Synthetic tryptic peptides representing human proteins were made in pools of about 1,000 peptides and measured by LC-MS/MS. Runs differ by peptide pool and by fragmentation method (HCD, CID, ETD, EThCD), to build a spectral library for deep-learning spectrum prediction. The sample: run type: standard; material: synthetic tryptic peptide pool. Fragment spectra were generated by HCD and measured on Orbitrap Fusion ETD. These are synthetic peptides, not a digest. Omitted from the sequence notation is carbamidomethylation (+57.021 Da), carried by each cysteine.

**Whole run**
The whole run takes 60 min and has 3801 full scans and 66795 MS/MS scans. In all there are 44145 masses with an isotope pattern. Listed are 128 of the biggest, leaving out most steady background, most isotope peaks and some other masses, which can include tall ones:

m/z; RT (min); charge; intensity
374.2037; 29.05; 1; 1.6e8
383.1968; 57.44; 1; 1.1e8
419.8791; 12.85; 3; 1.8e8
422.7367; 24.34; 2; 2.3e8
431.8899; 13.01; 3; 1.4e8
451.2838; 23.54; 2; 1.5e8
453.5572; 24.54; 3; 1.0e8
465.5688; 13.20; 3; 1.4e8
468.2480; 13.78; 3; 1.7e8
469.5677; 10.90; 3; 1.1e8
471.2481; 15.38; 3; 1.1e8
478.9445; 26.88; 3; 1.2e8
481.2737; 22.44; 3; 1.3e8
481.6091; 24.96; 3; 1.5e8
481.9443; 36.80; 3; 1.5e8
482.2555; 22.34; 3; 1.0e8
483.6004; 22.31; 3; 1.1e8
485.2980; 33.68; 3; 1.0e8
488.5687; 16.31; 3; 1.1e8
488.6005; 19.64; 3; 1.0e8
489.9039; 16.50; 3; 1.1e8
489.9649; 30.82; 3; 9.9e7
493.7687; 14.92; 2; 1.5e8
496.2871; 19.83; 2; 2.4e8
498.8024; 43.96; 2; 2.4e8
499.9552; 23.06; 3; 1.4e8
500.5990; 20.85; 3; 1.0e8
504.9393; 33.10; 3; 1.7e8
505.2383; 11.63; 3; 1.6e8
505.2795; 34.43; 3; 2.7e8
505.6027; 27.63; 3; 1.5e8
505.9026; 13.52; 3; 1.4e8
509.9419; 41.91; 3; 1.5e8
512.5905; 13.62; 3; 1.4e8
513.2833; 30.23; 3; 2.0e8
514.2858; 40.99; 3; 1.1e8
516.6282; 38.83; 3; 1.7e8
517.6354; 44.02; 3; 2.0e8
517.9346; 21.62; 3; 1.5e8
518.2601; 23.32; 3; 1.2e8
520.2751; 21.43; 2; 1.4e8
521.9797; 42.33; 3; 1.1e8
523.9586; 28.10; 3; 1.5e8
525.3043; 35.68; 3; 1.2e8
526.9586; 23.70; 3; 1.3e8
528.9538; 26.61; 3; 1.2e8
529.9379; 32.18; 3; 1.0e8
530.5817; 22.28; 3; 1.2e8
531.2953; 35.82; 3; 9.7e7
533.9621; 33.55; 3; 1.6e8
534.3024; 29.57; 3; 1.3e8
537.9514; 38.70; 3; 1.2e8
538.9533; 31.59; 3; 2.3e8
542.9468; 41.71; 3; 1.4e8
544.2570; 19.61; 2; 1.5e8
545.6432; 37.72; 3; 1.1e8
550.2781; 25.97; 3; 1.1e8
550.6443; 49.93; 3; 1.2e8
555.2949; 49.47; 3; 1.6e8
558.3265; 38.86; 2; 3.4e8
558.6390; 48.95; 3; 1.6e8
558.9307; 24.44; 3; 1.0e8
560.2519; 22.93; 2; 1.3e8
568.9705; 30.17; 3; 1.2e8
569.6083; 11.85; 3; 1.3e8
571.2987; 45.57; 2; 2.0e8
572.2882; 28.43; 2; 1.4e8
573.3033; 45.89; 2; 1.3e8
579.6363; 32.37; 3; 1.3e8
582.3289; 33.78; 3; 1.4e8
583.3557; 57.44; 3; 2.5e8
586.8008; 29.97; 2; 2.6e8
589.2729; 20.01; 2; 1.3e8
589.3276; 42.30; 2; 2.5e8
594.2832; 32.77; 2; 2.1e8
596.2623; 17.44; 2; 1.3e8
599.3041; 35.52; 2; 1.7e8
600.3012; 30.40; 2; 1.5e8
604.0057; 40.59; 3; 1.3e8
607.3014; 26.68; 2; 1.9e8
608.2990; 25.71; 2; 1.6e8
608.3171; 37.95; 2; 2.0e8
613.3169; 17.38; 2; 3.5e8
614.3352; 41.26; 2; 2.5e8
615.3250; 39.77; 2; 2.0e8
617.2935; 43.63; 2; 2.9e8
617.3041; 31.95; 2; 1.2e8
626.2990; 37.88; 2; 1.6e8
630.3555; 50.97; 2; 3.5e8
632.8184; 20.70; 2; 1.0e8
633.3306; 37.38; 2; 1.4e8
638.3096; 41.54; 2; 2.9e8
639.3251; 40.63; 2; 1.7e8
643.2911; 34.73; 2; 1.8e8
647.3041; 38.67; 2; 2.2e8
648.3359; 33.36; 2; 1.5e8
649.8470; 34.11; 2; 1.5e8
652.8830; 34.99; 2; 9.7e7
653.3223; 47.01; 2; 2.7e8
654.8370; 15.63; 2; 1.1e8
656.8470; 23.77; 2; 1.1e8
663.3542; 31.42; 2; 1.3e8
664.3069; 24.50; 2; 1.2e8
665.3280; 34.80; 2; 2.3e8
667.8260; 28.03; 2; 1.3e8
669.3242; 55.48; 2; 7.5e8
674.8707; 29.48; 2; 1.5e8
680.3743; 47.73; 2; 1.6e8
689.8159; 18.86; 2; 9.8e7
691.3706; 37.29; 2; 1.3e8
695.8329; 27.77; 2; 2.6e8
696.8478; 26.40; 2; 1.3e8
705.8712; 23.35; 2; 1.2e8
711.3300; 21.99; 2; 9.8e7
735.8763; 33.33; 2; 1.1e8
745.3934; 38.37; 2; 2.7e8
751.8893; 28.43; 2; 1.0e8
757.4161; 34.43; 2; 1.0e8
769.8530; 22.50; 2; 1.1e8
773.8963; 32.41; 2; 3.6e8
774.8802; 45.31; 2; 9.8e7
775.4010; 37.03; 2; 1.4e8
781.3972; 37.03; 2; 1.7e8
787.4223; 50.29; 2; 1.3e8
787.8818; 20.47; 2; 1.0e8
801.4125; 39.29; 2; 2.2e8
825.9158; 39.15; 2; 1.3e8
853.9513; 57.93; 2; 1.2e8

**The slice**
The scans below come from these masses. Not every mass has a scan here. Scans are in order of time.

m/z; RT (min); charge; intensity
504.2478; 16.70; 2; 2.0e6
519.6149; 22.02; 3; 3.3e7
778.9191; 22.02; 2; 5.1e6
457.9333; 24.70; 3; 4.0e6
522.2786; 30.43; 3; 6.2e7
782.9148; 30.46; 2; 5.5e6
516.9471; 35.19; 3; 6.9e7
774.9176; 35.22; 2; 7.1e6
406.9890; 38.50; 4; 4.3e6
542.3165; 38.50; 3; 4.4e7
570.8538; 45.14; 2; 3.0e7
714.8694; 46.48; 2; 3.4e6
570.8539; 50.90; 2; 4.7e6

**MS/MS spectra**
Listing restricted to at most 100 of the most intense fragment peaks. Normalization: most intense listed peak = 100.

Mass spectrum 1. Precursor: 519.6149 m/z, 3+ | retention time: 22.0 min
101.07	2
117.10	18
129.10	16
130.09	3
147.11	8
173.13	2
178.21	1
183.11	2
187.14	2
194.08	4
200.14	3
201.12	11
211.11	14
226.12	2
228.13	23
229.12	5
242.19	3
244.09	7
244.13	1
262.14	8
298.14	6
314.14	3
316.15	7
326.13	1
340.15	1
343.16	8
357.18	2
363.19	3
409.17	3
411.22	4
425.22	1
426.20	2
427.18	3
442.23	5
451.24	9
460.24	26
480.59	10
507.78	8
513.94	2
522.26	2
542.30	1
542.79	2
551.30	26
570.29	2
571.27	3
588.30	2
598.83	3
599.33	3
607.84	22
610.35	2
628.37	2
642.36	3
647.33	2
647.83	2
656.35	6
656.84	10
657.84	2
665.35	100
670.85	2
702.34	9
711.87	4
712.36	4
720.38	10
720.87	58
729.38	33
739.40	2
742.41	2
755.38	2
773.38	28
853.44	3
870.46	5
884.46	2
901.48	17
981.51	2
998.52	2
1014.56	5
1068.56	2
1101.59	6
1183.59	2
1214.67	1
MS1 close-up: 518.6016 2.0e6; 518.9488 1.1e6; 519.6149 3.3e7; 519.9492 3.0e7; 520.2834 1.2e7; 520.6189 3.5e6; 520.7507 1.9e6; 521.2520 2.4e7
Assigned peaks:
imm(Q): 101.07
y1-H2O+: 129.10
y1-NH3+: 130.09
y1+: 147.11
internal-LS-CO: 173.13
internal-LS-H2O: 183.11
a2+: 200.14
internal-LS: 201.12
b2-NH3+: 211.11
internal-QP: 226.12
b2+: 228.13
internal-DL: 229.12
internal-LK: 242.19
internal-QD: 244.09
y2-H2O+: 244.13
y2+: 262.14
internal-DLS-H2O: 298.14
internal-PTD: 314.14
internal-DLS: 316.15
b3-NH3+: 326.13
b3+: 343.16
internal-QDL: 357.18
y3+: 363.19
y4-H2O+: 442.23
y8++: 451.24
y4+: 460.24
y9++: 507.78
precursor-NH3+++: 513.94
y10-H2O++: 542.30
y10-NH3++: 542.79
y10++: 551.30
y5-H2O+: 570.29
y5-NH3+: 571.27
y5+: 588.30
y11-H2O++: 598.83
y11-NH3++: 599.33
y11++: 607.84
y12-NH3++: 656.84
y12++: 665.35
y6+: 702.34
y13-H2O++: 720.38
y13-NH3++: 720.87
y13++: 729.38
y7+: 773.38
y8+: 901.48
y9+: 1014.56
y10+: 1101.59
y11+: 1214.67
Candidate: VQDLSLKANQPTDK
Certainty: 99%

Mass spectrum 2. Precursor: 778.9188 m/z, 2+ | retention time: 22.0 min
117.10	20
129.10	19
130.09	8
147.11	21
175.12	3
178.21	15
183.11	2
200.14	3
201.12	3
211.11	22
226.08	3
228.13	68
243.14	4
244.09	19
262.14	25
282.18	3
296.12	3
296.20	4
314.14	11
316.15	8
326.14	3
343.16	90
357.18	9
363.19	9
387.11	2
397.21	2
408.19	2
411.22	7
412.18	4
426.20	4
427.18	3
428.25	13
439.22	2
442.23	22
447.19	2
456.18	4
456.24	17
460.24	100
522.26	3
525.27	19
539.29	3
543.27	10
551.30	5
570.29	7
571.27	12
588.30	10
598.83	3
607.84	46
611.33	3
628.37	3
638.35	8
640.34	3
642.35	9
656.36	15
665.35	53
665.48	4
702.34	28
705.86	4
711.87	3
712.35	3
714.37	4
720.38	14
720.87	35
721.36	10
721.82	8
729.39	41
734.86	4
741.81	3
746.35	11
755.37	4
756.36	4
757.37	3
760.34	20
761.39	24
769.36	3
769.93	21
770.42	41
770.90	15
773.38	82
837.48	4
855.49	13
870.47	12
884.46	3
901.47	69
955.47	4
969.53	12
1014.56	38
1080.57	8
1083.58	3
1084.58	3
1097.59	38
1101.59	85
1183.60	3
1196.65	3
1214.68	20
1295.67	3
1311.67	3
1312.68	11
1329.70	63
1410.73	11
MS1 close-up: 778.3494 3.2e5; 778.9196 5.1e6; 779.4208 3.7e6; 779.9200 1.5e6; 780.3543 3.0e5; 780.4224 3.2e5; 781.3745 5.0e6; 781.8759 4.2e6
Same neutral mass as scan 1, at another charge and at about the same time. Shared peaks include scan 1's y8+, y9+, y10+, y10++, y11+, y11++, y12++ and y13++.
Assigned peaks:
y1-H2O+: 129.10
y1-NH3+: 130.09
y1+: 147.11
internal-LS-H2O: 183.11
a2+: 200.14
internal-LS: 201.12
b2-NH3+: 211.11
b2+: 228.13
internal-QD: 244.09
y2+: 262.14
internal-PTD-H2O: 296.12
internal-PTD: 314.14
internal-DLS: 316.15
b3-NH3+: 326.14
b3+: 343.16
internal-QDL: 357.18
y3+: 363.19
b8++: 428.25
b4-NH3+: 439.22
y4-H2O+: 442.23
b4+: 456.24
y4+: 460.24
b5-H2O+: 525.27
b5+: 543.27
y10++: 551.30
y5-H2O+: 570.29
y5-NH3+: 571.27
y5+: 588.30
y11-H2O++: 598.83
y11++: 607.84
a6+: 628.37
b6-H2O+: 638.35
b6+: 656.36
y12++: 665.35
y6+: 702.34
b13++: 705.86
y13-H2O++: 720.38
y13-NH3++: 720.87
y13-NH3++ isotope: 721.36
y13++: 729.39
y7-H2O+: 755.37
y7-NH3+: 756.36
y7-NH3+ isotope: 757.37
y7+: 773.38
b8-H2O+: 837.48
b8+: 855.49
y8+: 901.47
b9+: 969.53
y9+: 1014.56
b10-NH3+: 1080.57
y10-H2O+: 1083.58
y10-H2O+ isotope: 1084.58
b10+: 1097.59
y10+: 1101.59
y11-H2O+: 1196.65
y11+: 1214.68
y12-NH3+: 1312.68
y12+: 1329.70
b13+: 1410.73
Candidate: VQDLSLKANQPTDK
Certainty: 99%

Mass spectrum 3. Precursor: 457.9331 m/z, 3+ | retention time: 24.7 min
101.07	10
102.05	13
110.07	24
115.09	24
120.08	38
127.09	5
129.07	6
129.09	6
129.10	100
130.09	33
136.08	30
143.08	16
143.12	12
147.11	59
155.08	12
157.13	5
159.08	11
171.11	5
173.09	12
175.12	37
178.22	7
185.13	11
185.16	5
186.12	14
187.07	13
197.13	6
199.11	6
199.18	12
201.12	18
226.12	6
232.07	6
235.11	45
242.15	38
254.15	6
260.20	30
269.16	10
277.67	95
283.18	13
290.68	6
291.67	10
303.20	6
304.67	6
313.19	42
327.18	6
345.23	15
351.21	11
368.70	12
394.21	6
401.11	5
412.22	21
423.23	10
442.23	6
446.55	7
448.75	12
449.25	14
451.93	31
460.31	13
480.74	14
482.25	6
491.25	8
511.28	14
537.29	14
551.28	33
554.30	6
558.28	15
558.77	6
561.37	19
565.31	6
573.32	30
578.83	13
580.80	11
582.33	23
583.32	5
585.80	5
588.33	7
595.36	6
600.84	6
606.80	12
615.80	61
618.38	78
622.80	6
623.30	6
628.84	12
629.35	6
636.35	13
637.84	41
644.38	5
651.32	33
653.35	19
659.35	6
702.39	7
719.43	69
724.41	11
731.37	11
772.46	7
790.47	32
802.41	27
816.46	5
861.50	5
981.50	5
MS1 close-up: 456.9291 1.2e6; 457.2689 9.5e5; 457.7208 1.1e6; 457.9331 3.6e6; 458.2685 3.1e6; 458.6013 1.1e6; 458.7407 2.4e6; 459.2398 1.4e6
Assigned peaks:
imm(E): 102.05
a2+: 127.09
y1-H2O+: 129.10
y1-NH3+: 130.09
y1+: 147.11
b2+: 155.08
internal-VAA: 242.15
y2+: 260.20
b3+: 283.18
b6++: 291.67
b7++: 327.18
y7-H2O++: 351.21
b8-H2O++: 368.70
b4-H2O+: 394.21
b4+: 412.22
precursor-H2O+++: 451.93
y4+: 460.31
b11-H2O++: 491.25
b5+: 511.28
y5+: 561.37
b6+: 582.33
b6+ isotope: 583.32
y12-NH3++: 600.84
y6+: 618.38
y13-NH3++: 629.35
b7+: 653.35
y7+: 719.43
y8-H2O+: 772.46
y8+: 790.47
y9+: 861.50
b11-H2O+: 981.50
Candidate: PGKEVAATGTSILK
Certainty: 90%

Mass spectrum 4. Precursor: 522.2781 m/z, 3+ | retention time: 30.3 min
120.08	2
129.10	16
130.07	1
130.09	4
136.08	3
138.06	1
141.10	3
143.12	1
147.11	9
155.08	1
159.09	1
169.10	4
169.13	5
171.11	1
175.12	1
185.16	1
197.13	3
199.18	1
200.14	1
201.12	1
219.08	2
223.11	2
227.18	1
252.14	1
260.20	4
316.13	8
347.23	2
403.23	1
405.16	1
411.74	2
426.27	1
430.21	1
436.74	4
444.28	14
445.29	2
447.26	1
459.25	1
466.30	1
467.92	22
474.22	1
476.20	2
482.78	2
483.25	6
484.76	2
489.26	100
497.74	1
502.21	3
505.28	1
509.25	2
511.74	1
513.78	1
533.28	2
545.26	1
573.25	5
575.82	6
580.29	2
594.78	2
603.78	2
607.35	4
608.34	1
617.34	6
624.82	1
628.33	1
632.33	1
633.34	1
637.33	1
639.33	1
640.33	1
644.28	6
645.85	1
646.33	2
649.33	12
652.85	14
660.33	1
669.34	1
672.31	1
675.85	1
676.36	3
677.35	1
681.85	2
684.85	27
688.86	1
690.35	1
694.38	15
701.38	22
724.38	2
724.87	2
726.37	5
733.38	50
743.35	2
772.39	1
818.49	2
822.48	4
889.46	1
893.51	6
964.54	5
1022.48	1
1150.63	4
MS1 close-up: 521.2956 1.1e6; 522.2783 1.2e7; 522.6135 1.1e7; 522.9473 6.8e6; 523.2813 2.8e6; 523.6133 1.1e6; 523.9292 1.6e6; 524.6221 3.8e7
Assigned peaks:
y1-H2O+: 129.10
y1-NH3+: 130.09
imm(Y): 136.08
internal-PA-CO: 141.10
y1+: 147.11
imm(W): 159.09
internal-PA: 169.10
a2+: 169.13
b2+: 197.13
internal-AK: 200.14
internal-SL: 201.12
internal-AM(+15.99): 219.08
y2+: 260.20
internal-PAM(+15.99): 316.13
y3+: 347.23
y7-NH3++: 403.23
internal-AM(+15.99)W: 405.16
y7++: 411.74
y4-H2O+: 426.27
y4+: 444.28
y4+ isotope: 445.29
y8++: 447.26
internal-AM(+15.99)WA: 476.20
y9++: 482.78
y13+++: 489.26
internal-PAM(+15.99)W: 502.21
internal-PAM(+15.99)WA: 573.25
y10++: 575.82
y5+: 607.35
y11-CH4SO++: 617.34
y11-H2O++: 640.33
internal-PAM(+15.99)WAA: 644.28
y11++: 649.33
y12-CH4SO++: 652.85
b6+: 672.31
y12-H2O++: 675.85
y6-NH3+: 677.35
y12++: 684.85
y6+: 694.38
y13-CH4SO++: 701.38
y13-H2O++: 724.38
y13-H2O++ isotope: 724.87
y13++: 733.38
b7+: 743.35
y7+: 822.48
y8+: 893.51
y9+: 964.54
y10+: 1150.63
Candidate: VPAM(+15.99)WAAKSYPSLK
Certainty: 99%

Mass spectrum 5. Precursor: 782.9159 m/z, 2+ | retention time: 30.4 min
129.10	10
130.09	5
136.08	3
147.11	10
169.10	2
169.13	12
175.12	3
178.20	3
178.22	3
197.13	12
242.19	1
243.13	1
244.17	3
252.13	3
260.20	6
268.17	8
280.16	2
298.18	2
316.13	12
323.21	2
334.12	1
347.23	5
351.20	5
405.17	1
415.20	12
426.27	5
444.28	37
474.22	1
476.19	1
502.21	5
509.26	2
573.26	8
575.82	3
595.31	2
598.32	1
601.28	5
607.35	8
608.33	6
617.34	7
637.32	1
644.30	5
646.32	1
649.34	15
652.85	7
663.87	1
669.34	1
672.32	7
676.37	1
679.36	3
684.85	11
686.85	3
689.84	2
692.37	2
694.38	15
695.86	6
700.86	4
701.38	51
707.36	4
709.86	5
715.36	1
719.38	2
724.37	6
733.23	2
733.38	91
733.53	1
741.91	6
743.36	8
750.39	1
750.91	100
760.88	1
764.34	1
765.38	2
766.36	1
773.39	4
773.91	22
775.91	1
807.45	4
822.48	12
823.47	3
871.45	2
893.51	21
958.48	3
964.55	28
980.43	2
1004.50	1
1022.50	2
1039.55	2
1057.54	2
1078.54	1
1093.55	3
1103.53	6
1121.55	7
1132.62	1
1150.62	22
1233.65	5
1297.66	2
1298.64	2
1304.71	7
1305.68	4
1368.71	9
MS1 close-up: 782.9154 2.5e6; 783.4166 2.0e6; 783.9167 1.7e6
The same neutral mass as scan 4, at another charge and at about the same time. Shared peaks include that scan's y7+, y8+, y9+, y10+, y10++, y11++, y12++ and y13++.
Assigned peaks:
y1-H2O+: 129.10
y1-NH3+: 130.09
imm(Y): 136.08
y1+: 147.11
internal-PA: 169.10
a2+: 169.13
b2+: 197.13
y2-H2O+: 242.19
y2+: 260.20
b3+: 268.17
internal-PSL-H2O: 280.16
internal-PSL: 298.18
internal-PAM(+15.99): 316.13
internal-M(+15.99)W: 334.12
y3+: 347.23
b4-CH4SO+: 351.20
internal-AM(+15.99)W: 405.17
b4+: 415.20
y4-H2O+: 426.27
y4+: 444.28
internal-AM(+15.99)WA: 476.19
internal-PAM(+15.99)W: 502.21
y10++: 575.82
b5+: 601.28
y5+: 607.35
b6-CH4SO+: 608.33
y11-CH4SO++: 617.34
y11++: 649.34
y12-CH4SO++: 652.85
b6+: 672.32
y6-H2O+: 676.37
b7-CH4SO+: 679.36
y12++: 684.85
y6+: 694.38
b13-H2O++: 700.86
y13-CH4SO++: 701.38
b13++: 709.86
a7+: 715.36
y13-H2O++: 724.37
y13++: 733.38
b7+: 743.36
precursor-CH4SO++: 750.91
precursor-H2O++: 773.91
b8-CH4SO+: 807.45
y7+: 822.48
y7+ isotope: 823.47
b8+: 871.45
y8+: 893.51
b9+: 958.48
y9+: 964.55
b10-CH4SO+: 1057.54
a10+: 1093.55
b10-H2O+: 1103.53
b10+: 1121.55
y10-H2O+: 1132.62
y10+: 1150.62
y11-CH4SO+: 1233.65
y11+: 1297.66
y12-CH4SO+: 1304.71
y12+: 1368.71
Candidate: VPAM(+15.99)WAAKSYPSLK
Certainty: 99%

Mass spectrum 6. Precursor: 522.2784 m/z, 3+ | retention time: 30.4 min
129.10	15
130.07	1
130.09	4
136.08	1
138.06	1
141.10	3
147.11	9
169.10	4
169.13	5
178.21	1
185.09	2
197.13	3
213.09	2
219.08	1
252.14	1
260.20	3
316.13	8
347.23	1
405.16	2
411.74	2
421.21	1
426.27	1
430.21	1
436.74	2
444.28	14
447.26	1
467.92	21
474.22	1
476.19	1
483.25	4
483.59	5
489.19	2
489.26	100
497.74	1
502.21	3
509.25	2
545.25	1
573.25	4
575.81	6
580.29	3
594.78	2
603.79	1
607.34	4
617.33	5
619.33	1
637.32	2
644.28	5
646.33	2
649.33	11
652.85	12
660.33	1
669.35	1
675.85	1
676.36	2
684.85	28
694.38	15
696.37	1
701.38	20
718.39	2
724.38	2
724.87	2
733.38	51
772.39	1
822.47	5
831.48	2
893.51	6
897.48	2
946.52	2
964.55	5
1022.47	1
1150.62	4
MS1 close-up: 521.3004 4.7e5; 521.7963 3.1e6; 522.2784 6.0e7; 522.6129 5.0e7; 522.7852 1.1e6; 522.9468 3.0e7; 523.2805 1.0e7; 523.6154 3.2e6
The same precursor as scan 4 and at about the same time. Shared peaks include that scan's y8++, y9+, y10+, y10++, y11++, y12++, y13++ and y13+++.
Assigned peaks:
y1-H2O+: 129.10
y1-NH3+: 130.09
imm(Y): 136.08
internal-PA-CO: 141.10
y1+: 147.11
internal-PA: 169.10
a2+: 169.13
internal-PS: 185.09
b2+: 197.13
internal-AM(+15.99): 219.08
y2+: 260.20
internal-PAM(+15.99): 316.13
y3+: 347.23
internal-AM(+15.99)W: 405.16
y7++: 411.74
y4-H2O+: 426.27
y4+: 444.28
y8++: 447.26
internal-AM(+15.99)WA: 476.19
y13+++: 489.26
internal-PAM(+15.99)W: 502.21
internal-PAM(+15.99)WA: 573.25
y10++: 575.81
y5+: 607.34
y11-CH4SO++: 617.33
internal-PAM(+15.99)WAA: 644.28
y11++: 649.33
y12-CH4SO++: 652.85
y12-H2O++: 675.85
y6-H2O+: 676.36
y12++: 684.85
y6+: 694.38
y13-CH4SO++: 701.38
y13++: 733.38
y7+: 822.47
y8+: 893.51
y9+: 964.55
y10+: 1150.62
Candidate: VPAM(+15.99)WAAKSYPSLK
Certainty: 99%

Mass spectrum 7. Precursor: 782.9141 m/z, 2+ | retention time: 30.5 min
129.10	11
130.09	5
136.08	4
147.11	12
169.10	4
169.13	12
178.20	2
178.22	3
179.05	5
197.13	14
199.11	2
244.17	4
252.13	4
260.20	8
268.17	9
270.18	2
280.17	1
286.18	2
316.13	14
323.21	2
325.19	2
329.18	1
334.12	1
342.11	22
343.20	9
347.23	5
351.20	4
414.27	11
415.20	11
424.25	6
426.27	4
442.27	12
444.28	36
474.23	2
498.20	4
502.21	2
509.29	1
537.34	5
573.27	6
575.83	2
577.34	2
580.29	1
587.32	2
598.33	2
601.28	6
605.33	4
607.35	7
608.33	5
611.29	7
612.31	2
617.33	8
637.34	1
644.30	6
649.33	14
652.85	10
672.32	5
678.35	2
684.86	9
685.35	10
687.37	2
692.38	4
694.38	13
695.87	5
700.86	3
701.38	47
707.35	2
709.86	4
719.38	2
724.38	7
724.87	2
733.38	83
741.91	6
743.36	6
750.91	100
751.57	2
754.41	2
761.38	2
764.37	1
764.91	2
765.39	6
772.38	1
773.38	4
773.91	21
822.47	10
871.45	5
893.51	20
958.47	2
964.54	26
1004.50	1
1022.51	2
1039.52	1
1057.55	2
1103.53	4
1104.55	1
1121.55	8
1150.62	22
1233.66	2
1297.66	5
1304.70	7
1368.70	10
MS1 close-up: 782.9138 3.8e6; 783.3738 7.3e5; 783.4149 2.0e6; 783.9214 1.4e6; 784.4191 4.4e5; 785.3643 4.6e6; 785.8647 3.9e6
Same neutral mass as scan 6, at another charge and at about the same time. Recurring here: scan 6's y7+, y8+, y9+, y10+, y10++, y11++, y12++ and y13++.
Assigned peaks:
y1-H2O+: 129.10
y1-NH3+: 130.09
imm(Y): 136.08
y1+: 147.11
internal-PA: 169.10
a2+: 169.13
b2+: 197.13
y2+: 260.20
b3+: 268.17
internal-PAM(+15.99): 316.13
internal-M(+15.99)W: 334.12
y3+: 347.23
b4-CH4SO+: 351.20
b4+: 415.20
y4-H2O+: 426.27
y4+: 444.28
internal-PAM(+15.99)W: 502.21
y10++: 575.83
b5+: 601.28
y5+: 607.35
y11-CH4SO++: 617.33
y11++: 649.33
y12-CH4SO++: 652.85
b6+: 672.32
y12++: 684.86
y12++ isotope: 685.35
y6+: 694.38
b13-H2O++: 700.86
y13-CH4SO++: 701.38
b13++: 709.86
y13-H2O++: 724.38
y13-NH3++: 724.87
y13++: 733.38
b7+: 743.36
precursor-CH4SO++: 750.91
precursor-H2O++: 773.91
y7+: 822.47
b8+: 871.45
y8+: 893.51
b9+: 958.47
y9+: 964.54
b10-CH4SO+: 1057.55
b10-H2O+: 1103.53
b10-H2O+ isotope: 1104.55
b10+: 1121.55
y10+: 1150.62
y11-CH4SO+: 1233.66
y11+: 1297.66
y12-CH4SO+: 1304.70
y12+: 1368.70
Candidate: VPAM(+15.99)WAAKSYPSLK
Certainty: 99%

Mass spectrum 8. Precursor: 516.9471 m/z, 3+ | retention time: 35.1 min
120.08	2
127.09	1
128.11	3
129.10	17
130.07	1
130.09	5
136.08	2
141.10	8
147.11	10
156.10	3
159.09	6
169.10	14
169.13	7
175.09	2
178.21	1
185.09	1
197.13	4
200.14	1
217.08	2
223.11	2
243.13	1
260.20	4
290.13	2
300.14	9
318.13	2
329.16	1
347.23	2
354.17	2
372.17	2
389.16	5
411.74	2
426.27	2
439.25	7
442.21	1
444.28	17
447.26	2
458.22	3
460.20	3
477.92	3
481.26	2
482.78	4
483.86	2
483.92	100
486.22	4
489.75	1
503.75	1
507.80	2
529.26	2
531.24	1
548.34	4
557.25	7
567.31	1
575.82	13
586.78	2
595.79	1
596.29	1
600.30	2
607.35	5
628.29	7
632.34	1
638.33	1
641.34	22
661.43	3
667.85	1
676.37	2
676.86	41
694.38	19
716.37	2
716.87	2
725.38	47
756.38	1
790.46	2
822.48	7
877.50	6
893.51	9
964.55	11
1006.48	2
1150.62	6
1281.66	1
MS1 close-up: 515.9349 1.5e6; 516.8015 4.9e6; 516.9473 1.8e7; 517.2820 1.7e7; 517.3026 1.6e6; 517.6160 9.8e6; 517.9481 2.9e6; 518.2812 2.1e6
Relative to scan 4, this peptide measures about 15.99 Da lighter. Recurring here: that scan's y7+, y7++, y8+, y8++, y9+, y9++, y10+ and y10++. Moved by the same mass, divided by the ion's charge: that scan's y11++ to 641.34, y12++ to 676.86, y13++ to 725.38, y13+++ to 483.92.
Assigned peaks:
y1-H2O+: 129.10
y1-NH3+: 130.09
imm(Y): 136.08
internal-PA-CO: 141.10
y1+: 147.11
imm(W): 159.09
internal-PA: 169.10
a2+: 169.13
internal-PS: 185.09
b2+: 197.13
internal-AK: 200.14
y2+: 260.20
internal-MW-CO: 290.13
internal-PAM: 300.14
internal-MW: 318.13
internal-WAA: 329.16
y3+: 347.23
internal-AMW: 389.16
y7++: 411.74
y4-H2O+: 426.27
y4+: 444.28
y8++: 447.26
internal-AMWA: 460.20
y9++: 482.78
y13+++: 483.92
internal-PAMW: 486.22
internal-PAMWA: 557.25
y10-NH3++: 567.31
y10++: 575.82
y5+: 607.35
internal-PAMWAA: 628.29
y11-H2O++: 632.34
y11++: 641.34
y12-H2O++: 667.85
y6-H2O+: 676.37
y12++: 676.86
y6+: 694.38
y13-H2O++: 716.37
y13-NH3++: 716.87
y13++: 725.38
y7+: 822.48
y8+: 893.51
y9+: 964.55
y10+: 1150.62
y11+: 1281.66
Candidate: VPAMWAAKSYPSLK
Certainty: 99%

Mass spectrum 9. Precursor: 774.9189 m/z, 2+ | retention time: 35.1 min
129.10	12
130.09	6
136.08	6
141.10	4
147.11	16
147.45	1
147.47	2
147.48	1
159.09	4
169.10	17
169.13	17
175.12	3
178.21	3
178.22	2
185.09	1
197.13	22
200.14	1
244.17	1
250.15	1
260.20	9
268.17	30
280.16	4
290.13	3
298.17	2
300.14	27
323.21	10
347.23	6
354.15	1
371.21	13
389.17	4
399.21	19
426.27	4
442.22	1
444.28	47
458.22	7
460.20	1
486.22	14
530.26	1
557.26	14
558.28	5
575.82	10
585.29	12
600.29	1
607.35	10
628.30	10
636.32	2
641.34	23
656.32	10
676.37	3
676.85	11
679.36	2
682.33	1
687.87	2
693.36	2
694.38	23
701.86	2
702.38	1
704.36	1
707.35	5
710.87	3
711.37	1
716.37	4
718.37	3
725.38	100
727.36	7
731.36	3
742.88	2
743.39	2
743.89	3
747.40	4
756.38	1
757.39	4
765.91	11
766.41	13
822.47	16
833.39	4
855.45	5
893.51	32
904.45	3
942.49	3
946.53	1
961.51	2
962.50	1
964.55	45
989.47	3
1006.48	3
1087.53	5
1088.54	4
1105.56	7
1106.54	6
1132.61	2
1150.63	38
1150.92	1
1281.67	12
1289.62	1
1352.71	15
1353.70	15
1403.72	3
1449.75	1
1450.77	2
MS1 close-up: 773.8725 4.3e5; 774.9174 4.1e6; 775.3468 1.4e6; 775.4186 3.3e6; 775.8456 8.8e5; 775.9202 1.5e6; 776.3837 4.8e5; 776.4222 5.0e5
The same neutral mass as scan 8, at another charge and at about the same time. The peaks in common include scan 8's y8+, y9+, y10+, y10++, y11+, y11++, y12++ and y13++.
Assigned peaks:
y1-H2O+: 129.10
y1-NH3+: 130.09
imm(Y): 136.08
internal-PA-CO: 141.10
y1+: 147.11
imm(W): 159.09
internal-PA: 169.10
a2+: 169.13
internal-PS: 185.09
b2+: 197.13
internal-AK: 200.14
b3-H2O+: 250.15
y2+: 260.20
b3+: 268.17
internal-PSL-H2O: 280.16
internal-PSL: 298.17
internal-PAM: 300.14
y3+: 347.23
a4+: 371.21
internal-AMW: 389.17
b4+: 399.21
y4-H2O+: 426.27
y4+: 444.28
internal-AMWA: 460.20
internal-PAMW: 486.22
internal-PAMWA: 557.26
y10++: 575.82
b5+: 585.29
y5+: 607.35
internal-PAMWAA: 628.30
b12-H2O++: 636.32
y11++: 641.34
b6+: 656.32
y6-H2O+: 676.37
y12++: 676.85
y6+: 694.38
b13++: 701.86
b13++ isotope: 702.38
y13-H2O++: 716.37
y13++: 725.38
b7+: 727.36
precursor-H2O++: 765.91
precursor-NH3++: 766.41
y7+: 822.47
b8+: 855.45
y8+: 893.51
b9+: 942.49
y9-H2O+: 946.53
y9+: 964.55
y10-H2O+: 1132.61
y10+: 1150.63
y11+: 1281.67
b12+: 1289.62
y12+: 1352.71
y12+ isotope: 1353.70
y13+: 1449.75
y13+ isotope: 1450.77
Candidate: VPAMWAAKSYPSLK
Certainty: 99%

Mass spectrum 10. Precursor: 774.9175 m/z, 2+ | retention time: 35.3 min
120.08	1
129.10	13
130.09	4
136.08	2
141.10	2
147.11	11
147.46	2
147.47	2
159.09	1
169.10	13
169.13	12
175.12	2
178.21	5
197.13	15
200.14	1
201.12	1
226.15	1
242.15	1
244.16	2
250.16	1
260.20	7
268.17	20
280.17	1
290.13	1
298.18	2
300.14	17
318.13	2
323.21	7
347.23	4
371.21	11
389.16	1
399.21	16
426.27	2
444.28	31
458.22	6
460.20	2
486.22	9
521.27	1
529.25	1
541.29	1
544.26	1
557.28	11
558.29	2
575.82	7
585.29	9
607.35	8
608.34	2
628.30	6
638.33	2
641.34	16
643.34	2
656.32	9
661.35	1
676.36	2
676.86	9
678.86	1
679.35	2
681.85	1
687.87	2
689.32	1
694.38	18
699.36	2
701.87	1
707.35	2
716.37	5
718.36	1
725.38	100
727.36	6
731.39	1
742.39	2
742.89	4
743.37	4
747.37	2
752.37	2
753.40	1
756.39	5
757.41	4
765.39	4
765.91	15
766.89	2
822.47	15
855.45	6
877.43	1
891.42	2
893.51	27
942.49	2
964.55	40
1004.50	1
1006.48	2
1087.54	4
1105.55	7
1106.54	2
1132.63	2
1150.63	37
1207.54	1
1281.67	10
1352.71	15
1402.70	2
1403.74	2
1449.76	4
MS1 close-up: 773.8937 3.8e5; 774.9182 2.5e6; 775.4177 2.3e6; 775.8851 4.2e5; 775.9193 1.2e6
The same neutral mass as scan 8, in a different charge state and at about the same time. Recurring here: that scan's y8+, y9+, y10+, y10++, y11+, y11++, y12++ and y13++.
Assigned peaks:
y1-H2O+: 129.10
y1-NH3+: 130.09
imm(Y): 136.08
internal-PA-CO: 141.10
y1+: 147.11
imm(W): 159.09
internal-PA: 169.10
a2+: 169.13
b2+: 197.13
internal-AK: 200.14
internal-SL: 201.12
b3-H2O+: 250.16
y2+: 260.20
b3+: 268.17
internal-PSL-H2O: 280.17
internal-MW-CO: 290.13
internal-PSL: 298.18
internal-PAM: 300.14
internal-MW: 318.13
y3+: 347.23
a4+: 371.21
internal-AMW: 389.16
b4+: 399.21
y4-H2O+: 426.27
y4+: 444.28
internal-AMWA: 460.20
internal-PAMW: 486.22
y10++: 575.82
b5+: 585.29
y5+: 607.35
y5+ isotope: 608.34
internal-PAMWAA: 628.30
y11++: 641.34
b6+: 656.32
y6-H2O+: 676.36
y12++: 676.86
y6+: 694.38
a7+: 699.36
b13++: 701.87
y13-H2O++: 716.37
y13++: 725.38
b7+: 727.36
precursor-H2O++: 765.91
y7+: 822.47
b8+: 855.45
y8+: 893.51
b9+: 942.49
y9+: 964.55
b10-H2O+: 1087.54
b10+: 1105.55
b10+ isotope: 1106.54
y10+: 1150.63
y11+: 1281.67
y12+: 1352.71
y13+: 1449.76
Candidate: VPAMWAAKSYPSLK
Certainty: 99%

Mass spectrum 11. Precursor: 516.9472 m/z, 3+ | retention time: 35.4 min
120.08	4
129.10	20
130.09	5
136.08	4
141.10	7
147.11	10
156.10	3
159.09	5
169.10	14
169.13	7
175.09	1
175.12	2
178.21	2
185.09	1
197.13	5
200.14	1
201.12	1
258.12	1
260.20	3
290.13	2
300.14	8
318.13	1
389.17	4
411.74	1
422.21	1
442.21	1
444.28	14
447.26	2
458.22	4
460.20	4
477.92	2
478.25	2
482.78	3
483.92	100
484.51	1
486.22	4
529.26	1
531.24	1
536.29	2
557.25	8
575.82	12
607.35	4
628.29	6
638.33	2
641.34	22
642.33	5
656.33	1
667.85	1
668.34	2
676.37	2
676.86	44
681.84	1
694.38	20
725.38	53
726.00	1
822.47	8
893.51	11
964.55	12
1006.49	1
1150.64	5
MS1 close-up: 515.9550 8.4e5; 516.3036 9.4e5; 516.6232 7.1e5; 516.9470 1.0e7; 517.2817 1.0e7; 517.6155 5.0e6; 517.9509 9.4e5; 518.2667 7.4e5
Same precursor as scan 8 and at about the same time. The peaks in common include scan 8's y9+, y9++, y10+, y10++, y11++, y12++, y13++ and y13+++.
Assigned peaks:
y1-H2O+: 129.10
y1-NH3+: 130.09
imm(Y): 136.08
internal-PA-CO: 141.10
y1+: 147.11
imm(W): 159.09
internal-PA: 169.10
a2+: 169.13
internal-PS: 185.09
b2+: 197.13
internal-AK: 200.14
internal-SL: 201.12
internal-WA: 258.12
y2+: 260.20
internal-MW-CO: 290.13
internal-PAM: 300.14
internal-MW: 318.13
internal-AMW: 389.17
y7++: 411.74
y4+: 444.28
y8++: 447.26
internal-AMWA: 460.20
y9++: 482.78
y13+++: 483.92
internal-PAMW: 486.22
internal-PAMWA: 557.25
y10++: 575.82
y5+: 607.35
internal-PAMWAA: 628.29
y11++: 641.34
b6+: 656.33
y12-H2O++: 667.85
y12-NH3++: 668.34
y6-H2O+: 676.37
y12++: 676.86
y6+: 694.38
y13++: 725.38
y7+: 822.47
y8+: 893.51
y9+: 964.55
y10+: 1150.64
Candidate: VPAMWAAKSYPSLK
Certainty: 99%

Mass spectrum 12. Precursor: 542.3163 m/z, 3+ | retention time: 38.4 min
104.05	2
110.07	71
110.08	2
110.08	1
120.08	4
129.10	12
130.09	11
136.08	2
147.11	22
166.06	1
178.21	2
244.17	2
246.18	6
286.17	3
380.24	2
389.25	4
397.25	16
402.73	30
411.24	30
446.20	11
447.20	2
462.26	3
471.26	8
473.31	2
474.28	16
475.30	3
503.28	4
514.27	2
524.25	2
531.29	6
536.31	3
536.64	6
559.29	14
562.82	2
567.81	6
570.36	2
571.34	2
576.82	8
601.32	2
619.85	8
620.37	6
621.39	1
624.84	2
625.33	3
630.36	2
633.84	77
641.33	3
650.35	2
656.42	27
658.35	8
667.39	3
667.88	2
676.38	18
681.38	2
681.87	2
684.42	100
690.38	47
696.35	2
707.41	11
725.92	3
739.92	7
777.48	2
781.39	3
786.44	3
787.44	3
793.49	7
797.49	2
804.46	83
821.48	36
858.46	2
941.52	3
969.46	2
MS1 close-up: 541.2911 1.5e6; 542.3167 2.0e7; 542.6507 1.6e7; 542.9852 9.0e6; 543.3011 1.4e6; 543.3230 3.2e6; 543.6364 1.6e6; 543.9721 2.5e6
Assigned peaks:
imm(H): 110.07
imm(F): 120.08
y1-H2O+: 129.10
y1-NH3+: 130.09
y1+: 147.11
y2+: 246.18
b5++: 286.17
y7++: 402.73
b7++: 411.24
internal-PSFN: 446.20
internal-PSFN isotope: 447.20
y8-H2O++: 462.26
y8++: 471.26
y4+: 473.31
b4+: 474.28
b9++: 503.28
precursor-H2O+++: 536.31
precursor-NH3+++: 536.64
internal-PSFNL: 559.29
b10-H2O++: 567.81
b10++: 576.82
b11-H2O++: 624.84
b11-NH3++: 625.33
b11++: 633.84
a6+: 656.42
internal-PSFNLV: 658.35
b6-NH3+: 667.39
b12-H2O++: 681.38
b12-NH3++: 681.87
b6+: 684.42
b12++: 690.38
y6+: 707.41
y13-H2O++: 725.92
b13++: 739.92
y7-H2O+: 786.44
y7-NH3+: 787.44
a7+: 793.49
y7+: 804.46
b7+: 821.48
y8+: 941.52
Candidate: RFLGPLHPSFNLVK
Certainty: 99%

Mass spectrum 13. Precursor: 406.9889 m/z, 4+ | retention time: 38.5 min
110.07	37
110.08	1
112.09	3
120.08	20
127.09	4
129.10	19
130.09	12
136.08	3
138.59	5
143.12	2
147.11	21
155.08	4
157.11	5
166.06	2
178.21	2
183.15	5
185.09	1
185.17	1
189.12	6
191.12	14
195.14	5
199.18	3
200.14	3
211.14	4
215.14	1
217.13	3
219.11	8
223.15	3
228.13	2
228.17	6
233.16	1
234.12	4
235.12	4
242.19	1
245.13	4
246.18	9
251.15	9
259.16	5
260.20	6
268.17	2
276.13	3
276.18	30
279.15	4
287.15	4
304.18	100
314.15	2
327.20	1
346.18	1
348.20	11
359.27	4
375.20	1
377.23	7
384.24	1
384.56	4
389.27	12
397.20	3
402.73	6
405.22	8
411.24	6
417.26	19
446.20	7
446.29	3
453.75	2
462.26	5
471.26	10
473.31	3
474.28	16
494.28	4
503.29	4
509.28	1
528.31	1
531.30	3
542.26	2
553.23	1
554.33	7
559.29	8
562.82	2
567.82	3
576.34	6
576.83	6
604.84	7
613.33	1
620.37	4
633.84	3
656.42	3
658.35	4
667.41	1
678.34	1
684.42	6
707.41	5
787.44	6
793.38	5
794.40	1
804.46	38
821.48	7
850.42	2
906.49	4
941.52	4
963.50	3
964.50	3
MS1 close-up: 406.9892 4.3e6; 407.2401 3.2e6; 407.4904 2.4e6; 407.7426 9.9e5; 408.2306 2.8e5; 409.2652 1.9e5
The same neutral mass as scan 12, at another charge and at about the same time. Shared peaks include scan 12's y1+, y2+, y4+, y6+, y7+, y7++, y8+ and y8++.
Assigned peaks:
imm(H): 110.07
imm(R-NH3): 112.09
imm(F): 120.08
internal-GP-CO: 127.09
y1-H2O+: 129.10
y1-NH3+: 130.09
y1+: 147.11
internal-GP: 155.08
internal-PL-CO: 183.15
internal-PS: 185.09
internal-NL-CO: 200.14
internal-PL: 211.14
internal-LH-CO: 223.15
internal-NL: 228.13
y2-H2O+: 228.17
internal-HP: 235.12
y2+: 246.18
internal-LH: 251.15
internal-LGP: 268.17
a2+: 276.18
b2-NH3+: 287.15
b2+: 304.18
internal-NLV: 327.20
internal-PLH: 348.20
y3+: 359.27
internal-FNL: 375.20
y10+++: 384.56
a3+: 389.27
y7++: 402.73
internal-GPLH: 405.22
b7++: 411.24
b3+: 417.26
internal-PSFN: 446.20
a4+: 446.29
y8-H2O++: 462.26
y8++: 471.26
y4+: 473.31
b4+: 474.28
b9-H2O++: 494.28
b9++: 503.29
internal-PSFNL: 559.29
b10-H2O++: 567.82
y10++: 576.34
y10++ isotope: 576.83
y11++: 604.84
b11++: 633.84
a6+: 656.42
internal-PSFNLV: 658.35
b6+: 684.42
y6+: 707.41
y7-NH3+: 787.44
y7+: 804.46
b7+: 821.48
y8+: 941.52
Candidate: RFLGPLHPSFNLVK
Certainty: 99%

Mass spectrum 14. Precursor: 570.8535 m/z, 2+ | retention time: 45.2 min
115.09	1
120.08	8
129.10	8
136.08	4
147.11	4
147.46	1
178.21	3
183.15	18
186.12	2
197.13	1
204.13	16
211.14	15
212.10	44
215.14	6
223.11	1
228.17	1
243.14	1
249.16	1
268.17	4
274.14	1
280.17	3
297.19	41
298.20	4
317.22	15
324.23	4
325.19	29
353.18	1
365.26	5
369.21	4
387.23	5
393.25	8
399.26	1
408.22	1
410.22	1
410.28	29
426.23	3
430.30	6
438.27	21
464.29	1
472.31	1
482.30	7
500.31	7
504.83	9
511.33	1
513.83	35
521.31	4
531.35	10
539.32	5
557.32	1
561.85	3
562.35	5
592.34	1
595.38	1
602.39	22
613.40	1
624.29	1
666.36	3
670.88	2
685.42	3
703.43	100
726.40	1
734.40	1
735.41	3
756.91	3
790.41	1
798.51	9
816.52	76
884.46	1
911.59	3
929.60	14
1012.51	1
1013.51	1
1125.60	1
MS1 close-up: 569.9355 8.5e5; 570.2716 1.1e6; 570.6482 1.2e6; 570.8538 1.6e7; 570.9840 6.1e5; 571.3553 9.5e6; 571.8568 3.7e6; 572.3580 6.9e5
Assigned peaks:
y1-H2O+: 129.10
y1+: 147.11
internal-PL-CO: 183.15
y2-H2O+: 186.12
internal-LT-H2O: 197.13
y2+: 204.13
internal-PL: 211.14
b3+: 212.10
internal-LT: 215.14
internal-GPL: 268.17
internal-TAT: 274.14
a4+: 297.19
a4+ isotope: 298.20
y3+: 317.22
internal-PLL: 324.23
b4+: 325.19
internal-LTAT: 387.23
internal-LLTA: 399.26
a5+: 410.28
y4+: 430.30
b5+: 438.27
y10-H2O++: 504.83
a6+: 511.33
y10++: 513.83
b6-H2O+: 521.31
y5+: 531.35
b6+: 539.32
precursor-H2O++: 561.85
b7-H2O+: 592.34
y6+: 602.39
y7-H2O+: 685.42
y7+: 703.43
y8-H2O+: 798.51
y8+: 816.52
y9-H2O+: 911.59
y9+: 929.60
Candidate: GGPLLTATLLGK
Certainty: 99%

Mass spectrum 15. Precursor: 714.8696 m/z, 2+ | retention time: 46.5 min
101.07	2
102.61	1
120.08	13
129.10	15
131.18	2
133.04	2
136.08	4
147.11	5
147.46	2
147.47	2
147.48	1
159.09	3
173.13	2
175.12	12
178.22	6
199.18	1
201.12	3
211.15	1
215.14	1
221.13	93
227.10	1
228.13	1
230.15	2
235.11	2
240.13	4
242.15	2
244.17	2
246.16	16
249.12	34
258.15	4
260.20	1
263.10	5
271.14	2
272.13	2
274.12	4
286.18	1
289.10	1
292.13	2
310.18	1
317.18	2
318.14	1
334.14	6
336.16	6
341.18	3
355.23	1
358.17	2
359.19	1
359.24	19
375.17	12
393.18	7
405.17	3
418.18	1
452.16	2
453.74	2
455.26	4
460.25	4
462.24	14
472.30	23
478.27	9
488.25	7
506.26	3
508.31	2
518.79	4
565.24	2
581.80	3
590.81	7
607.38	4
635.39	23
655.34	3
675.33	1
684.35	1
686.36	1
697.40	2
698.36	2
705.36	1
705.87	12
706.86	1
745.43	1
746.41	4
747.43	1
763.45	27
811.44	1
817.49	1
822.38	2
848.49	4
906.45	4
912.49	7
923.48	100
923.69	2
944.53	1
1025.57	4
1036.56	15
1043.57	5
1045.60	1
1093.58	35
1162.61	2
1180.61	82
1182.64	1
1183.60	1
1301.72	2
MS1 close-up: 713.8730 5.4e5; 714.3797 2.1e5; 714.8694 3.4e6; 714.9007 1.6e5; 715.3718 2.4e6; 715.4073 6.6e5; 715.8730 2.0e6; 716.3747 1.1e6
Assigned peaks:
imm(Q): 101.07
imm(F): 120.08
imm(C(cam)): 133.04
imm(Y): 136.08
y1+: 175.12
a2+: 221.13
internal-FS: 235.11
internal-SGI-H2O: 240.13
y2+: 246.16
b2+: 249.12
internal-SGI: 258.15
internal-IC: 274.12
internal-CQ: 289.10
internal-QY: 292.13
b3-H2O+: 318.14
b3+: 336.16
y3+: 359.24
b4-H2O+: 375.17
b4+: 393.18
internal-SGIC: 418.18
internal-CQY: 452.16
y7++: 462.24
a5+: 478.27
b5-H2O+: 488.25
b5+: 506.26
y8++: 518.79
internal-ICQY: 565.24
y10-H2O++: 581.80
y10++: 590.81
y5+: 635.39
y11-H2O++: 655.34
precursor-H2O++: 705.87
y6-NH3+: 746.41
y6+: 763.45
y7-NH3+: 906.45
y7+: 923.48
y8+: 1036.56
y9+: 1093.58
y10-H2O+: 1162.61
y10+: 1180.61
Candidate: TFSGICQYLLAR
Certainty: 99%

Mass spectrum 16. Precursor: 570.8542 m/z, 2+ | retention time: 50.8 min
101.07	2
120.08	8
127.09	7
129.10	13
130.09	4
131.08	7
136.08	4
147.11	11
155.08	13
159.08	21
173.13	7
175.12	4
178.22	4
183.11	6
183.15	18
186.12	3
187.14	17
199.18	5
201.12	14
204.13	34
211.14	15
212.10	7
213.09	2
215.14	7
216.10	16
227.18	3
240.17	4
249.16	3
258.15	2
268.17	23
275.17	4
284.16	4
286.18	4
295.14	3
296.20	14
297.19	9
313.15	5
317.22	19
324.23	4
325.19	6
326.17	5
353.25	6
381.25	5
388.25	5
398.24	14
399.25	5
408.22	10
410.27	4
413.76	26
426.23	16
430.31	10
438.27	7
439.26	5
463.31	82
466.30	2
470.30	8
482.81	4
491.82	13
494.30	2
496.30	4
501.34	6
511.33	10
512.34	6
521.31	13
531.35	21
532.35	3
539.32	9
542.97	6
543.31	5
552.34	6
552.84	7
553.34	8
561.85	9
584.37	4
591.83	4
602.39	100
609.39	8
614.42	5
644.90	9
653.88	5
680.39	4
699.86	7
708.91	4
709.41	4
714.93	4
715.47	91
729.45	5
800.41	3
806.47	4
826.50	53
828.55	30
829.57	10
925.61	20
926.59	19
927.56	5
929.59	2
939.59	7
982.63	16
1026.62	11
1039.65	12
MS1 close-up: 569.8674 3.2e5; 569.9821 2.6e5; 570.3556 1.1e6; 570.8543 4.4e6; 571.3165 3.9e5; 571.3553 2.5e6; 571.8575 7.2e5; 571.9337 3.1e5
Same precursor as scan 14, but 6 min later. Shared peaks include scan 14's b5+, b6+, y1+, y2+, y3+, y4+, y5+ and y6+.
Assigned peaks:
y1-H2O+: 129.10
y1-NH3+: 130.09
y1+: 147.11
y2-H2O+: 186.12
y2+: 204.13
b3+: 212.10
internal-GPL: 268.17
internal-LTA: 286.18
a4+: 297.19
y3+: 317.22
internal-PLL: 324.23
b4+: 325.19
internal-GPLL: 381.25
a5+: 410.27
y4+: 430.31
b5+: 438.27
a6+: 511.33
a6+ isotope: 512.34
b6-H2O+: 521.31
y5+: 531.35
y5+ isotope: 532.35
b6+: 539.32
precursor-H2O++: 561.85
y6-H2O+: 584.37
y6+: 602.39
b9-H2O+: 806.47
Candidate: GGPLLTATLLGK
Certainty: 99%

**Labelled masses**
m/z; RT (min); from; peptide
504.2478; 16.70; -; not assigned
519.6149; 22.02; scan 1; VQDLSLKANQPTDK
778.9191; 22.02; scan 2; VQDLSLKANQPTDK
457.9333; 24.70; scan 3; PGKEVAATGTSILK
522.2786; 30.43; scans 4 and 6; VPAM(+15.99)WAAKSYPSLK
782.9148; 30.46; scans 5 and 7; VPAM(+15.99)WAAKSYPSLK
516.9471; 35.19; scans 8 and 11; VPAMWAAKSYPSLK
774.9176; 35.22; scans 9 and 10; VPAMWAAKSYPSLK
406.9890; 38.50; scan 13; RFLGPLHPSFNLVK
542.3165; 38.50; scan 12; RFLGPLHPSFNLVK
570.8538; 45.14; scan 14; GGPLLTATLLGK
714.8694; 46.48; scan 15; TFSGICQYLLAR
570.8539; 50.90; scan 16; GGPLLTATLLGK